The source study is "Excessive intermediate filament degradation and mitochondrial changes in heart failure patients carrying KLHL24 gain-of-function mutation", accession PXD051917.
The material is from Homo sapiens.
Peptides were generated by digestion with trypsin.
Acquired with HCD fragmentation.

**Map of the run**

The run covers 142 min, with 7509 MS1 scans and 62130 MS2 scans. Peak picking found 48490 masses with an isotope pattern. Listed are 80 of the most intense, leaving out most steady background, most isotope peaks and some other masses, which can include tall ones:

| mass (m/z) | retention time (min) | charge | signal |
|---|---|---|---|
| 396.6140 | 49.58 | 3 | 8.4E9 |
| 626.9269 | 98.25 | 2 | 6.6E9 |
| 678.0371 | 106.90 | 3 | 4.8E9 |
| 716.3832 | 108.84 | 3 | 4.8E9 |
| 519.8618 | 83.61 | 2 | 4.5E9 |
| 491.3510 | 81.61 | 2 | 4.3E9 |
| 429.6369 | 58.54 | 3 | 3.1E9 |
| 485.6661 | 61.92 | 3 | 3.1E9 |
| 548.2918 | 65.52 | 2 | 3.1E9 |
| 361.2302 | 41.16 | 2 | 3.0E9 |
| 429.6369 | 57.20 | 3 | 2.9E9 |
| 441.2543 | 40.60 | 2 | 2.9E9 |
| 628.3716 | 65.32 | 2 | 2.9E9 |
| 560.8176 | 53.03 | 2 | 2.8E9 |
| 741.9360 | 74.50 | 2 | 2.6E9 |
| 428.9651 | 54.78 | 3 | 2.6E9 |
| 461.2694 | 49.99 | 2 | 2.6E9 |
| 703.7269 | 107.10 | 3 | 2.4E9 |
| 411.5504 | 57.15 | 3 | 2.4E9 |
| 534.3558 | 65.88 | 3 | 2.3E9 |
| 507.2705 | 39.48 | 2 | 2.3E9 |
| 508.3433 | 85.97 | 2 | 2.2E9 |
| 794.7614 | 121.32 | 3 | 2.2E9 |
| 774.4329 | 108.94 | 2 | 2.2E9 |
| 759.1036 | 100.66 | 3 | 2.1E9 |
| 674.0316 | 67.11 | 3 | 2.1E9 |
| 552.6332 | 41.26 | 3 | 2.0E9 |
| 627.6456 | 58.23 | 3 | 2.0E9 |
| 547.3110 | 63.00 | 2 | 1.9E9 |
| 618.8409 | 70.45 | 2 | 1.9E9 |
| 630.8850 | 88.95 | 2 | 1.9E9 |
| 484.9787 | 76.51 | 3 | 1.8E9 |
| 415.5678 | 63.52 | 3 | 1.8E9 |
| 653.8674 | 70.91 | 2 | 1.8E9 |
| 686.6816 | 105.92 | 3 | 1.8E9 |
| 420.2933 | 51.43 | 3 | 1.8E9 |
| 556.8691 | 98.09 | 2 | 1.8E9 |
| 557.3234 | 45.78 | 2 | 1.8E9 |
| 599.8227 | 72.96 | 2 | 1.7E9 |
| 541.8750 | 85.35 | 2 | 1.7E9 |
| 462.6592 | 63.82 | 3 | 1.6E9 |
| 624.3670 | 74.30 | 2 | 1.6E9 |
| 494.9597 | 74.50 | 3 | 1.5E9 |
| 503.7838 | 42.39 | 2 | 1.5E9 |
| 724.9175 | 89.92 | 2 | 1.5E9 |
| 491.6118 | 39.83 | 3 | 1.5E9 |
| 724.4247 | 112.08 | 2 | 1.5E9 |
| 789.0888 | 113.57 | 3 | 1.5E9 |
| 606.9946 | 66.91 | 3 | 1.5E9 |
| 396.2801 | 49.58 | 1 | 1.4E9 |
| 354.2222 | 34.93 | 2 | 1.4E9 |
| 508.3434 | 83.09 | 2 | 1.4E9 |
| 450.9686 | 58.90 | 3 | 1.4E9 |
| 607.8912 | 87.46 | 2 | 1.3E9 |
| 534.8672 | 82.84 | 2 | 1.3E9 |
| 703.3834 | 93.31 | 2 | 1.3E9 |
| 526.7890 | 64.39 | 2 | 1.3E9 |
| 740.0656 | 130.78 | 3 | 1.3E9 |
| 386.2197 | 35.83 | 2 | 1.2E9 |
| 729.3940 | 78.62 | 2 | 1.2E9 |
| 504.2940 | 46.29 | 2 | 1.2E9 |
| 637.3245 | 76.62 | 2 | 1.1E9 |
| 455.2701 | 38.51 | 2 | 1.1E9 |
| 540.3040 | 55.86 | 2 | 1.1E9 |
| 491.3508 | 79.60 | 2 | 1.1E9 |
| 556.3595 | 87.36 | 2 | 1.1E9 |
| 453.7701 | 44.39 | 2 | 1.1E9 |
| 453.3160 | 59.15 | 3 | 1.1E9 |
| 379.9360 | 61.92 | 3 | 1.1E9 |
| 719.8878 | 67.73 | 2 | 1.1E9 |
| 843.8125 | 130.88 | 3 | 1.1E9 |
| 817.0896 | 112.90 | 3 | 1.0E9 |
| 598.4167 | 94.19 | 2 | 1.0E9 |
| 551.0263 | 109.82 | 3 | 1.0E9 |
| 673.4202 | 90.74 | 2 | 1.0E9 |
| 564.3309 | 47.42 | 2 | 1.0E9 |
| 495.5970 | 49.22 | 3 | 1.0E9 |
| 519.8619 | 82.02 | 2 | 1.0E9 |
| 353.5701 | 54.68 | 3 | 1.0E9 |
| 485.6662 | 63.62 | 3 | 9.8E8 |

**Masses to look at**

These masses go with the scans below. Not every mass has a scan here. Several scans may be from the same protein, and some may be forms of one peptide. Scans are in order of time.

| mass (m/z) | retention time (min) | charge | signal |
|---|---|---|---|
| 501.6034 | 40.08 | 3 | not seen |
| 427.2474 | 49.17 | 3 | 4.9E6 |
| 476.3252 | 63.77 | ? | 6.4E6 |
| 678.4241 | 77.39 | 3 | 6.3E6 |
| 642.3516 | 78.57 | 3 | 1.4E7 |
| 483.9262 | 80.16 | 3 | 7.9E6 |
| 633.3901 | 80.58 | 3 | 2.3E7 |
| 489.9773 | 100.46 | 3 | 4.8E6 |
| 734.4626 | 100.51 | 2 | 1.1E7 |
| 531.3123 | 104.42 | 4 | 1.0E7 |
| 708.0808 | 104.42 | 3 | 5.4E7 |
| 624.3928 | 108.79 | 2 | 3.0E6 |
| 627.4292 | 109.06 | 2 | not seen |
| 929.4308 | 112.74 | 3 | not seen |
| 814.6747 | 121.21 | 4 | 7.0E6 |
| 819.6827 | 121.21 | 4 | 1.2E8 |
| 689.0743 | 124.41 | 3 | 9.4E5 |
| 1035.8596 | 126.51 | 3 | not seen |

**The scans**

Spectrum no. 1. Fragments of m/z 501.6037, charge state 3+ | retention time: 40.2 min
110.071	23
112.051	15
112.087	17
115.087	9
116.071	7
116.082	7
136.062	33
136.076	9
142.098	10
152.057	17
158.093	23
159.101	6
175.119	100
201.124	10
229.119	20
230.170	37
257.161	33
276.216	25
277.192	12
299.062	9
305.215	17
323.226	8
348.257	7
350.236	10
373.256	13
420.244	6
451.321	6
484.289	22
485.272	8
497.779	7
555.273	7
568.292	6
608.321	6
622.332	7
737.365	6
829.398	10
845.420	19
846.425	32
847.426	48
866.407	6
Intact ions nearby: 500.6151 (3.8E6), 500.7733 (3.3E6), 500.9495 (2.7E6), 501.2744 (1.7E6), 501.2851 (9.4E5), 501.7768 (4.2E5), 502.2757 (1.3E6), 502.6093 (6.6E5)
Best hit: unassigned

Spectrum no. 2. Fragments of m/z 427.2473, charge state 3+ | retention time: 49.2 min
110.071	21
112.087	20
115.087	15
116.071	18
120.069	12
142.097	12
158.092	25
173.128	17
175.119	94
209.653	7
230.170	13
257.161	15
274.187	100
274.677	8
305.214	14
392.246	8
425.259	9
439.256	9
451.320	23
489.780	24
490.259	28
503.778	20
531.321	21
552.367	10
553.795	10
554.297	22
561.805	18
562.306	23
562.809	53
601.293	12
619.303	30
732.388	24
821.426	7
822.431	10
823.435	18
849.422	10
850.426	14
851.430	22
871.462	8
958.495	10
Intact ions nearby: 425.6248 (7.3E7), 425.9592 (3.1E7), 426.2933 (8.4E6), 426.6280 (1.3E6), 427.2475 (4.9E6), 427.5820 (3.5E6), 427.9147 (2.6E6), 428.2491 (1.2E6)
Best hit: [TMTpro]-SRIESEVR
ID confidence: 99%
Lower-ranked matches: nothing close
Protein: Centromere/kinetochore protein zw10 homolog (ZW10, O43264)
Ions assigned:
274.187,y2
175.119,y1
619.303,y5
490.259,y4
158.092,y1-17
732.388,y6
531.321,b2-17
503.778,b6(2+)
112.087,immonium R-17
257.161,y2-17
305.214,cleaved tag
601.293,y5-18
439.256,b5(2+)
392.246,b1
871.462,y7-17
274.677,b2(2+)

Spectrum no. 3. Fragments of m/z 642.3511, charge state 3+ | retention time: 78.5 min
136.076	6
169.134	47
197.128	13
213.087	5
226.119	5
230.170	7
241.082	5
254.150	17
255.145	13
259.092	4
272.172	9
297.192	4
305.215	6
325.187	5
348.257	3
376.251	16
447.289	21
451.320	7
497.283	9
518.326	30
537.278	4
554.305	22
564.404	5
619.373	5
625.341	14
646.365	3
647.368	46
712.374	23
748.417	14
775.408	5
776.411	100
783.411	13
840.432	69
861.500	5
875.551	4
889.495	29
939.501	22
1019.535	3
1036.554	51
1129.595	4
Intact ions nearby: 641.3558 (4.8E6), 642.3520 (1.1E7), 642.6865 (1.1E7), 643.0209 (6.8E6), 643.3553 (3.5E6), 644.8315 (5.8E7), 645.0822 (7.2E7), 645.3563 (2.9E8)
Best hit: [TMTpro]-AAAEELPVGASAGPQPR
ID confidence: 99%
Lower-ranked matches: nothing close
Protein: Beta-taxilin (TXLNB, Q8N3L3)
Ions assigned:
776.411,b5
840.432,y9
1036.554,y11
169.134,internal PV-28
647.368,b4
518.326,b3
889.495,b6
712.374,y7
939.501,y10
554.305,y5
447.289,b2
254.150,internal PVG
376.251,b1
625.341,y6
748.417,a5
255.145,y2-17
197.128,internal PV
783.411,y8
272.172,y2
497.283,y4
305.215,cleaved tag
619.373,a4
775.408,y16(2+)
861.500,a6
226.119,internal PQ
241.082,internal EE-18
325.187,internal PVGA
537.278,y5-17
259.092,internal EE
348.257,a1
1019.535,y11-17

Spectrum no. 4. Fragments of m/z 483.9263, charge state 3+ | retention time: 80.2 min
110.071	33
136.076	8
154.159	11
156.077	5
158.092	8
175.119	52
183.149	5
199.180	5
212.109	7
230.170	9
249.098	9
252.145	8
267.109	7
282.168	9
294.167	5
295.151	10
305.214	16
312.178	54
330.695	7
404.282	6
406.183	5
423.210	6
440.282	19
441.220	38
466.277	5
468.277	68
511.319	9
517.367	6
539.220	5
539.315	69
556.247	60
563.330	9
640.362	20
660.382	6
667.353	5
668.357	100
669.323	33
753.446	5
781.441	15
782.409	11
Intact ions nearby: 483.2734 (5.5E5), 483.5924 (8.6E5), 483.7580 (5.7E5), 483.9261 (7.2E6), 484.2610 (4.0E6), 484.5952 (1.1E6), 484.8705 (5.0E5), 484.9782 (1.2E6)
Best hit: [TMTpro]-YAELLDEHR
ID confidence: 99%
Lower-ranked matches: nothing close
Protein: Beta-taxilin (TXLNB, Q8N3L3)
Ions assigned:
668.357,b3
539.315,b2
468.277,b1
556.247,y4
312.178,y2
175.119,y1
441.220,y3
110.071,immonium H
640.362,a3
440.282,a1
305.214,cleaved tag
781.441,b4
782.409,y6
295.151,y2-17
249.098,internal EH-18
511.319,a2
158.092,y1-17
136.076,immonium Y
267.109,internal EH
212.109,y3-18(2+)
423.210,y3-18
753.446,a4
294.167,y2-18
539.220,y4-17

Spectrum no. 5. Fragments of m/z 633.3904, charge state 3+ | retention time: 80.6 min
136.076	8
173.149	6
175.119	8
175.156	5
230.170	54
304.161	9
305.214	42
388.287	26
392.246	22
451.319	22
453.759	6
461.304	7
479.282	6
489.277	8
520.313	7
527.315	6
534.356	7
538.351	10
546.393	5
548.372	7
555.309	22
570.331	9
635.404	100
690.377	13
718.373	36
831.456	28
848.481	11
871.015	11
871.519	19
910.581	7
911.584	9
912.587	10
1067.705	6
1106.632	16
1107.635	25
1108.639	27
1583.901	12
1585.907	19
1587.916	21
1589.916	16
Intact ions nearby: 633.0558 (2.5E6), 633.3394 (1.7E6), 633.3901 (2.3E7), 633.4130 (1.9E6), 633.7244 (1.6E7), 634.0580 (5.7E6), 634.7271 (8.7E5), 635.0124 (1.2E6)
Best hit: [TMTpro]-SYYLK[TMTpro]PSK[TMTpro]
ID confidence: 99%
Lower-ranked matches: nothing close
Protein: Protein NipSnap homolog 3A (NIPSNAP3A, Q9UFN0)
Ions assigned:
635.404,y3
305.214,cleaved tag
718.373,b3
831.456,b4
392.246,b1
451.319,y1
555.309,b2
690.377,a3
538.351,y2
136.076,immonium Y
534.356,y4(2+)
1067.705,y4
527.315,a2
546.393,internal LK[TMTpro]

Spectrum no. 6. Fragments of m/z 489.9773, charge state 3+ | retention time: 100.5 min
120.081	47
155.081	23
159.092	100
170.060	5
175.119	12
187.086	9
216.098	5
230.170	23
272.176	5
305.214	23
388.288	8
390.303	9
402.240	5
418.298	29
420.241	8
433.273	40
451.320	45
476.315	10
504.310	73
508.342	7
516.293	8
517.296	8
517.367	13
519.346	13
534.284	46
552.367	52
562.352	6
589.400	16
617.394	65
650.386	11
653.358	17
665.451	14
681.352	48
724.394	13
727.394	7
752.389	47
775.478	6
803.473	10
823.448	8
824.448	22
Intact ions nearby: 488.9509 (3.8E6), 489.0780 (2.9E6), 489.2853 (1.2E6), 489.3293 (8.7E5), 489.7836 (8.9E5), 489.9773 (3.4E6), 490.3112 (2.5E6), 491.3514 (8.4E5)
Best hit: [TMTpro]-QALWLTK[TMTpro]
ID confidence: 99%
Lower-ranked matches: nothing close
Protein: Large ribosomal subunit protein mL37 (MRPL37, Q9BZE1)
Ions assigned:
159.092,immonium W
504.310,b2
617.394,b3
552.367,y2
451.320,y1
433.273,b1
305.214,cleaved tag
589.400,a3
665.451,y3
476.315,a2
803.473,b4
775.478,a4

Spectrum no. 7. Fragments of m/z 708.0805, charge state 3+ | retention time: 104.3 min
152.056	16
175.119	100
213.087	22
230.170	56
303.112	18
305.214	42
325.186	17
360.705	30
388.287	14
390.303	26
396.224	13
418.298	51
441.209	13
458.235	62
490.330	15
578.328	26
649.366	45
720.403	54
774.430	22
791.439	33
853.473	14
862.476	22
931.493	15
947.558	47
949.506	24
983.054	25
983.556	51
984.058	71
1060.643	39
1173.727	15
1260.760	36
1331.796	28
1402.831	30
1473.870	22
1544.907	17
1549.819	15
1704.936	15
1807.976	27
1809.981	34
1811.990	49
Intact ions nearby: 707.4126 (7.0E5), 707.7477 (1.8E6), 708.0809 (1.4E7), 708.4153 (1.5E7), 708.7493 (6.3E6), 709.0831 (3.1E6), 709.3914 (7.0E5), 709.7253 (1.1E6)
Best hit: [TMTpro]-LC[Carbamidomethyl]AAAASILGK[TMTpro]PADR
ID confidence: 99%
Lower-ranked matches: nothing close
Protein: D-dopachrome decarboxylase (DDT, P30046) (or a close relative)
Ions assigned:
175.119,y1
458.235,y4
720.403,b4
418.298,b1
947.558,y6
649.366,b3
305.214,cleaved tag
1060.643,y7
1260.760,y9
791.439,b5
1402.831,y11
1331.796,y10
578.328,b2
390.303,a1
949.506,b7
1473.870,y12
862.476,b6
303.112,internal C[Carbamidomethyl]AA
1544.907,y13
931.493,b7-18
1173.727,y8
1704.936,y14
490.330,internal GK[TMTpro]
441.209,y4-17

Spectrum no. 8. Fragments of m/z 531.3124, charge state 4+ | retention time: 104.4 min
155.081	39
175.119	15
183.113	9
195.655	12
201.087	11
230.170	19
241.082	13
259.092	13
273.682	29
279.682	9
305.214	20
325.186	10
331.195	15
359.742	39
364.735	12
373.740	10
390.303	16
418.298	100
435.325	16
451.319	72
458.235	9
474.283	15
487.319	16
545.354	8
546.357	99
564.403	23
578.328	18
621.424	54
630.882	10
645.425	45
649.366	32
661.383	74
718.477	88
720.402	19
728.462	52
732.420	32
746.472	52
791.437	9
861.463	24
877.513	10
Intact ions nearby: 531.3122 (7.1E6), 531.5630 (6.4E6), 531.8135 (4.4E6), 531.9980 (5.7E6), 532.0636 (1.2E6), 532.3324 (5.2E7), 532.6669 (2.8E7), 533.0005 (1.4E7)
Same neutral mass as scan 7, at another charge and at about the same time. The peaks in common include scan 7's b1, b2, b3, b4, b5, y1 and y4.
Best hit: [TMTpro]-LC[Carbamidomethyl]AAAASILGK[TMTpro]PADR
ID confidence: 99%
Lower-ranked matches: nothing close
Protein: D-dopachrome decarboxylase (DDT, P30046) (or a close relative)
Ions assigned:
418.298,b1
649.366,b3
305.214,cleaved tag
720.402,b4
578.328,b2
390.303,a1
175.119,y1
474.283,y6(2+)
630.882,y9(2+)
458.235,y4
791.437,b5

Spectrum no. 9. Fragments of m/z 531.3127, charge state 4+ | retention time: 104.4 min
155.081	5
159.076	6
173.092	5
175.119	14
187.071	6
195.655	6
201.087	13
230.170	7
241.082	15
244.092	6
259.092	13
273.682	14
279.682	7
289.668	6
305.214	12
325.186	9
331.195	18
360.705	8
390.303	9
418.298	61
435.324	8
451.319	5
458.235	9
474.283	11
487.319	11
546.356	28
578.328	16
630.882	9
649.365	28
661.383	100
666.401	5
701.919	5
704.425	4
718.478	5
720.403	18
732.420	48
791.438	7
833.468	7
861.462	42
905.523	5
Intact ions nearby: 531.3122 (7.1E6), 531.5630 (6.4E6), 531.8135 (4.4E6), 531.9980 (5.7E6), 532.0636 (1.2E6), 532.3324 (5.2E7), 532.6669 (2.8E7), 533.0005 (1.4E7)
Same precursor as scan 8 and at about the same time. The peaks in common include that scan's b2, b3, b4, b5, y1, y4, y6(2+) and y9(2+).
Best hit: [TMTpro]-LC[Carbamidomethyl]AAAASILGK[TMTpro]PADR
ID confidence: 99%
Lower-ranked matches: nothing close
Protein: D-dopachrome decarboxylase (DDT, P30046) (or a close relative)
Ions assigned:
418.298,b1
649.365,b3
720.403,b4
578.328,b2
175.119,y1
305.214,cleaved tag
474.283,y6(2+)
390.303,a1
630.882,y9(2+)
458.235,y4
791.438,b5
666.401,y10(2+)
701.919,y11(2+)

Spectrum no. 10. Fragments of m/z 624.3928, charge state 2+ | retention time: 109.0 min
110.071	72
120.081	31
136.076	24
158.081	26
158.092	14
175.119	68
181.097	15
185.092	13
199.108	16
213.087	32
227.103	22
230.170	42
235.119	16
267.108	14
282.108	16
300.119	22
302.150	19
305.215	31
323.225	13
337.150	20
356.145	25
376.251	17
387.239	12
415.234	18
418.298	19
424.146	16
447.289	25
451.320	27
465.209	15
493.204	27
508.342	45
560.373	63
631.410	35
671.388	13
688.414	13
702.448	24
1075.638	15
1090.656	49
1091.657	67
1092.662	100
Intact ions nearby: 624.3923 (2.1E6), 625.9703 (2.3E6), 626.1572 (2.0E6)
Best hit: [TMTpro]-AALPFGLVR
ID confidence: 98%
Lower-ranked matches: nothing close
Protein: Adhesion G protein-coupled receptor L2 (ADGRL2, O95490)
Ions assigned:
175.119,y1
560.373,b3
120.081,immonium F
305.215,cleaved tag
447.289,b2
302.150,internal PFG
415.234,internal LPFG
376.251,b1
158.092,y1-17
671.388,y6-17
688.414,y6

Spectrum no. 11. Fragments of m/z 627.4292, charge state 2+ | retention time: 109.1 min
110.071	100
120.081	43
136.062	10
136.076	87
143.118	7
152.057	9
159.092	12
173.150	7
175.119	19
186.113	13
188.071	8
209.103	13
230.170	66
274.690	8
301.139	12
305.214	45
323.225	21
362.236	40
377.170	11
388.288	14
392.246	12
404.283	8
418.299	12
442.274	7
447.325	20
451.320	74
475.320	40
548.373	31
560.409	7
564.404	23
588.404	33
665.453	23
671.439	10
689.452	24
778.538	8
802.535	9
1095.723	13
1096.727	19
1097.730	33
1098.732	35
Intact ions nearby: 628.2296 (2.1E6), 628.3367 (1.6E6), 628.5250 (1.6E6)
Best hit: unidentified

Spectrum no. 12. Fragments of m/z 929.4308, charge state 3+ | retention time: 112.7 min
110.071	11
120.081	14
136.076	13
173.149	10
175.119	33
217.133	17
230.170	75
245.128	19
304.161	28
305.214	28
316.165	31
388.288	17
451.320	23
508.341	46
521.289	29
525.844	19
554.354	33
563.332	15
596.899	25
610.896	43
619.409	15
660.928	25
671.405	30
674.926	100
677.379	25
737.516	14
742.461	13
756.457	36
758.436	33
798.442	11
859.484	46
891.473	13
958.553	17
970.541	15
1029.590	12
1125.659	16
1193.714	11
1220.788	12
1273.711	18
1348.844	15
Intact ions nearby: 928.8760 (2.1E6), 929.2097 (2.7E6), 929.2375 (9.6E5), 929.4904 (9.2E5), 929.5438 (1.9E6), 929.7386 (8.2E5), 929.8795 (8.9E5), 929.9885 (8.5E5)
Best hit: no confident match
Several fragments fit a peptide of similar m/z: [TMTpro]-K[TMTpro]ALEGLQYPFAVTSYGK[TMTpro]/3 at m/z 928.88, with y1 451.320, y2 508.341, y3 671.405, y4 758.436, y5 859.484, y6 958.553, y7 1029.590, b6 1220.788, y9 1273.711, b7 1348.844

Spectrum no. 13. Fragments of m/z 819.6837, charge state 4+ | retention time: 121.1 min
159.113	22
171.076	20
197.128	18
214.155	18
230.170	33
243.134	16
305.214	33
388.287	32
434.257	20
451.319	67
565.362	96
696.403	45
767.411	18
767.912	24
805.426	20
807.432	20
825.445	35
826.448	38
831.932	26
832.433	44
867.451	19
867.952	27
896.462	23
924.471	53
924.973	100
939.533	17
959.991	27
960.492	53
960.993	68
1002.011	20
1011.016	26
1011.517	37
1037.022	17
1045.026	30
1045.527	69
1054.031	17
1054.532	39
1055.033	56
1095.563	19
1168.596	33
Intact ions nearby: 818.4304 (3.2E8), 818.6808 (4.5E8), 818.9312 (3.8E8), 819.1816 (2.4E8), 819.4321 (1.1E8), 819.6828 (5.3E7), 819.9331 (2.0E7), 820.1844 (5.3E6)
Best hit: [TMTpro]-ELEEISERLEEASGATSAQIEMNK[TMTpro] with an M+3 precursor
ID confidence: 90%
Lower-ranked matches: nothing close
Protein: Myosin-13 (MYH13, Q9UKX3)
Ions assigned:
565.362,y2
451.319,y1
696.403,y3
826.448,y4+i
825.445,y4
305.214,cleaved tag
805.426,b4
807.432,y4-18
434.257,b1

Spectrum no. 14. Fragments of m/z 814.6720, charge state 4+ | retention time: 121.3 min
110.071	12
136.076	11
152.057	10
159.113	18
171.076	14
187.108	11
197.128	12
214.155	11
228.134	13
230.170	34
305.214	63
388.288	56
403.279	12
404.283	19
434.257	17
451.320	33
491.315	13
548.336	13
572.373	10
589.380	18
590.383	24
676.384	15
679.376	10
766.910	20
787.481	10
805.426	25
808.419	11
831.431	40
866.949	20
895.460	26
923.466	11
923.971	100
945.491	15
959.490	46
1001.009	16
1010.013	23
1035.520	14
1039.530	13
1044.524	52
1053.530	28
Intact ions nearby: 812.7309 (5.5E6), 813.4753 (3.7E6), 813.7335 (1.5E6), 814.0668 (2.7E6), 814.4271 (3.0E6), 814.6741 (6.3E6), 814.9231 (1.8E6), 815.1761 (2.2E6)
Best hit: [TMTpro]-ELEEISERLEEASGATSAQIEMN[Ammonia-loss]K[TMTpro]
ID confidence: 40%
Lower-ranked matches: nothing close
Protein: Myosin-13 (MYH13, Q9UKX3), if the peptide is right
Ions assigned:
305.214,cleaved tag
831.431,b11(2+)
451.320,y1
805.426,b4
866.949,b12(2+)
766.910,b10(2+)
434.257,b1
676.384,b3
548.336,y2
808.419,y4
679.376,y3

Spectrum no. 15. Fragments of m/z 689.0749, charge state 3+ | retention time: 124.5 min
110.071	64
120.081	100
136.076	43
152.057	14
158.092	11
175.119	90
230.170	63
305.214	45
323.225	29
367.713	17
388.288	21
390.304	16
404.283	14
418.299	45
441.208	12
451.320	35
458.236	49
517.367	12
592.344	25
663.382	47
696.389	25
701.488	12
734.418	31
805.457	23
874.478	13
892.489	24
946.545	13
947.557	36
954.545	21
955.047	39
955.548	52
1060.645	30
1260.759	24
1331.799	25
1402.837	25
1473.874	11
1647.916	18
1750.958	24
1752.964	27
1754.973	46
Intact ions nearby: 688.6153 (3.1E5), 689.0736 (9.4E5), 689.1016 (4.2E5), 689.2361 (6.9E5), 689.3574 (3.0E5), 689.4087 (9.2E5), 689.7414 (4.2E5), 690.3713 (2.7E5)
Relative to scan 7, this peptide measures about 57.02 Da lighter. Recurring here: that scan's y1, y4, y6, y7, y9, y10, y11 and y12. Shifted by that mass: that scan's b3 to 592.344, b4 to 663.382, b5 to 734.418, b6 to 805.457, b7 to 892.489.
Best hit: [TMTpro]-LCAAAASILGK[TMTpro]PADR
ID confidence: 99%
Lower-ranked matches: nothing close
Protein: D-dopachrome decarboxylase (DDT, P30046) (or a close relative)
Ions assigned:
175.119,y1
458.236,y4
663.382,b4
418.299,b1
305.214,cleaved tag
947.557,y6
734.418,b5
1060.645,y7
592.344,b3
1331.799,y10
1402.837,y11
1260.759,y9
892.489,b7
805.457,b6
1647.916,y14
390.304,a1
874.478,b7-18
441.208,y4-17
1473.874,y12
158.092,y1-17

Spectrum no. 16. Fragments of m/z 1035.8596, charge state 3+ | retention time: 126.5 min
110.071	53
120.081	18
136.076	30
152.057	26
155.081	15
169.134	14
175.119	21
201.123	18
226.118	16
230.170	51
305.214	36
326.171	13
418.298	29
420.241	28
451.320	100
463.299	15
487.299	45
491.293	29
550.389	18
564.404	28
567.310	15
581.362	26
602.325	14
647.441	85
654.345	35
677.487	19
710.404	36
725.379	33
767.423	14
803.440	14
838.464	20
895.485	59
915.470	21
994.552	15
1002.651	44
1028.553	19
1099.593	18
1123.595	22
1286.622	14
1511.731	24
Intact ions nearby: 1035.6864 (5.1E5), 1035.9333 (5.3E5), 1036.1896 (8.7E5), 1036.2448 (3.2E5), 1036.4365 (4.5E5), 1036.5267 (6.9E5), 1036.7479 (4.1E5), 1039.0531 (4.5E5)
Best hit: [TMTpro]-WYFGGLASC[Carbamidomethyl]GAAC[Carbamidomethyl]C[Carbamidomethyl]THPLDLLK[TMTpro]
ID confidence: 90%
Lower-ranked matches: nothing close
Protein: Mitochondrial dicarboxylate carrier (SLC25A10, Q9UBX3)
Ions assigned:
451.320,y1
110.071,immonium H
1002.651,y6
305.214,cleaved tag
136.076,immonium Y
491.293,b1
564.404,y2
915.470,b5
1028.553,b6
677.487,y3
120.081,immonium F
1099.593,b7
463.299,a1
326.171,internal PLD
Likely co-fragmented peptide: [TMTpro]-IYEGQVEVTGDEYNVESIDGQPGAFTC[Carbamidomethyl]YLDAGLAR/4 at m/z 1036.00, with y1 175.119, y5 487.299, b2 581.362, y6 602.325, b3 710.404, b4 767.423, b5 895.485, b6 994.552, b7 1123.595, y11 1286.622, y14 1511.731

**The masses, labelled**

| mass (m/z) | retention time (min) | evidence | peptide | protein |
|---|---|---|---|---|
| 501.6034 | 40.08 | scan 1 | unassigned | - |
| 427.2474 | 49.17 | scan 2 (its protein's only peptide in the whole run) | [TMTpro]-SRIESEVR | ZW10 (rests on one peptide) |
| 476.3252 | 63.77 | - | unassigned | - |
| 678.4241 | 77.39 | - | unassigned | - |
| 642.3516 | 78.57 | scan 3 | [TMTpro]-AAAEELPVGASAGPQPR | TXLNB |
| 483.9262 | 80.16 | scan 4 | [TMTpro]-YAELLDEHR | TXLNB |
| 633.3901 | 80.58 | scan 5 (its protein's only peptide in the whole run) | [TMTpro]-SYYLK[TMTpro]PSK[TMTpro] | NIPSNAP3A (rests on one peptide) |
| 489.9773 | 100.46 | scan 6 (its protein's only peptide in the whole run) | [TMTpro]-QALWLTK[TMTpro] | MRPL37 (rests on one peptide) |
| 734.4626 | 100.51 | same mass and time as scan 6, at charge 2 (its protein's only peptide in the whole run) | [TMTpro]-QALWLTK[TMTpro] | MRPL37 (rests on one peptide) |
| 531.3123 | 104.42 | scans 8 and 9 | [TMTpro]-LC[Carbamidomethyl]AAAASILGK[TMTpro]PADR | DDT (or a close relative) |
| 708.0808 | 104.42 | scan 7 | [TMTpro]-LC[Carbamidomethyl]AAAASILGK[TMTpro]PADR | DDT (or a close relative) |
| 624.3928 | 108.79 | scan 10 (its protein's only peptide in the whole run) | [TMTpro]-AALPFGLVR | ADGRL2 (rests on one peptide) |
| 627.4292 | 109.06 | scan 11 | unassigned | - |
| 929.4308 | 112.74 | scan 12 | unassigned | - |
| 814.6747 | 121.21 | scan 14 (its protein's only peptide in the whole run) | [TMTpro]-ELEEISERLEEASGATSAQIEMN[Ammonia-loss]K[TMTpro] (only a guess) | MYH13, if the peptide is right (rests on one peptide) |
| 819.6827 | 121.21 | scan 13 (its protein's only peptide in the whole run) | [TMTpro]-ELEEISERLEEASGATSAQIEMNK[TMTpro] with an M+3 precursor | MYH13 (rests on one peptide) |
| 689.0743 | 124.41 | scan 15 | [TMTpro]-LCAAAASILGK[TMTpro]PADR | DDT (or a close relative) |
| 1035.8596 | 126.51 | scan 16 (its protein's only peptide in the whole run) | [TMTpro]-WYFGGLASC[Carbamidomethyl]GAAC[Carbamidomethyl]C[Carbamidomethyl]THPLDLLK[TMTpro] | SLC25A10 (rests on one peptide) |

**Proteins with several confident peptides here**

- Scans 3 and 4: 2 peptides of Beta-taxilin (TXLNB, Q8N3L3). These scans cover residues 169-177 and 657-673 of its 684 residues.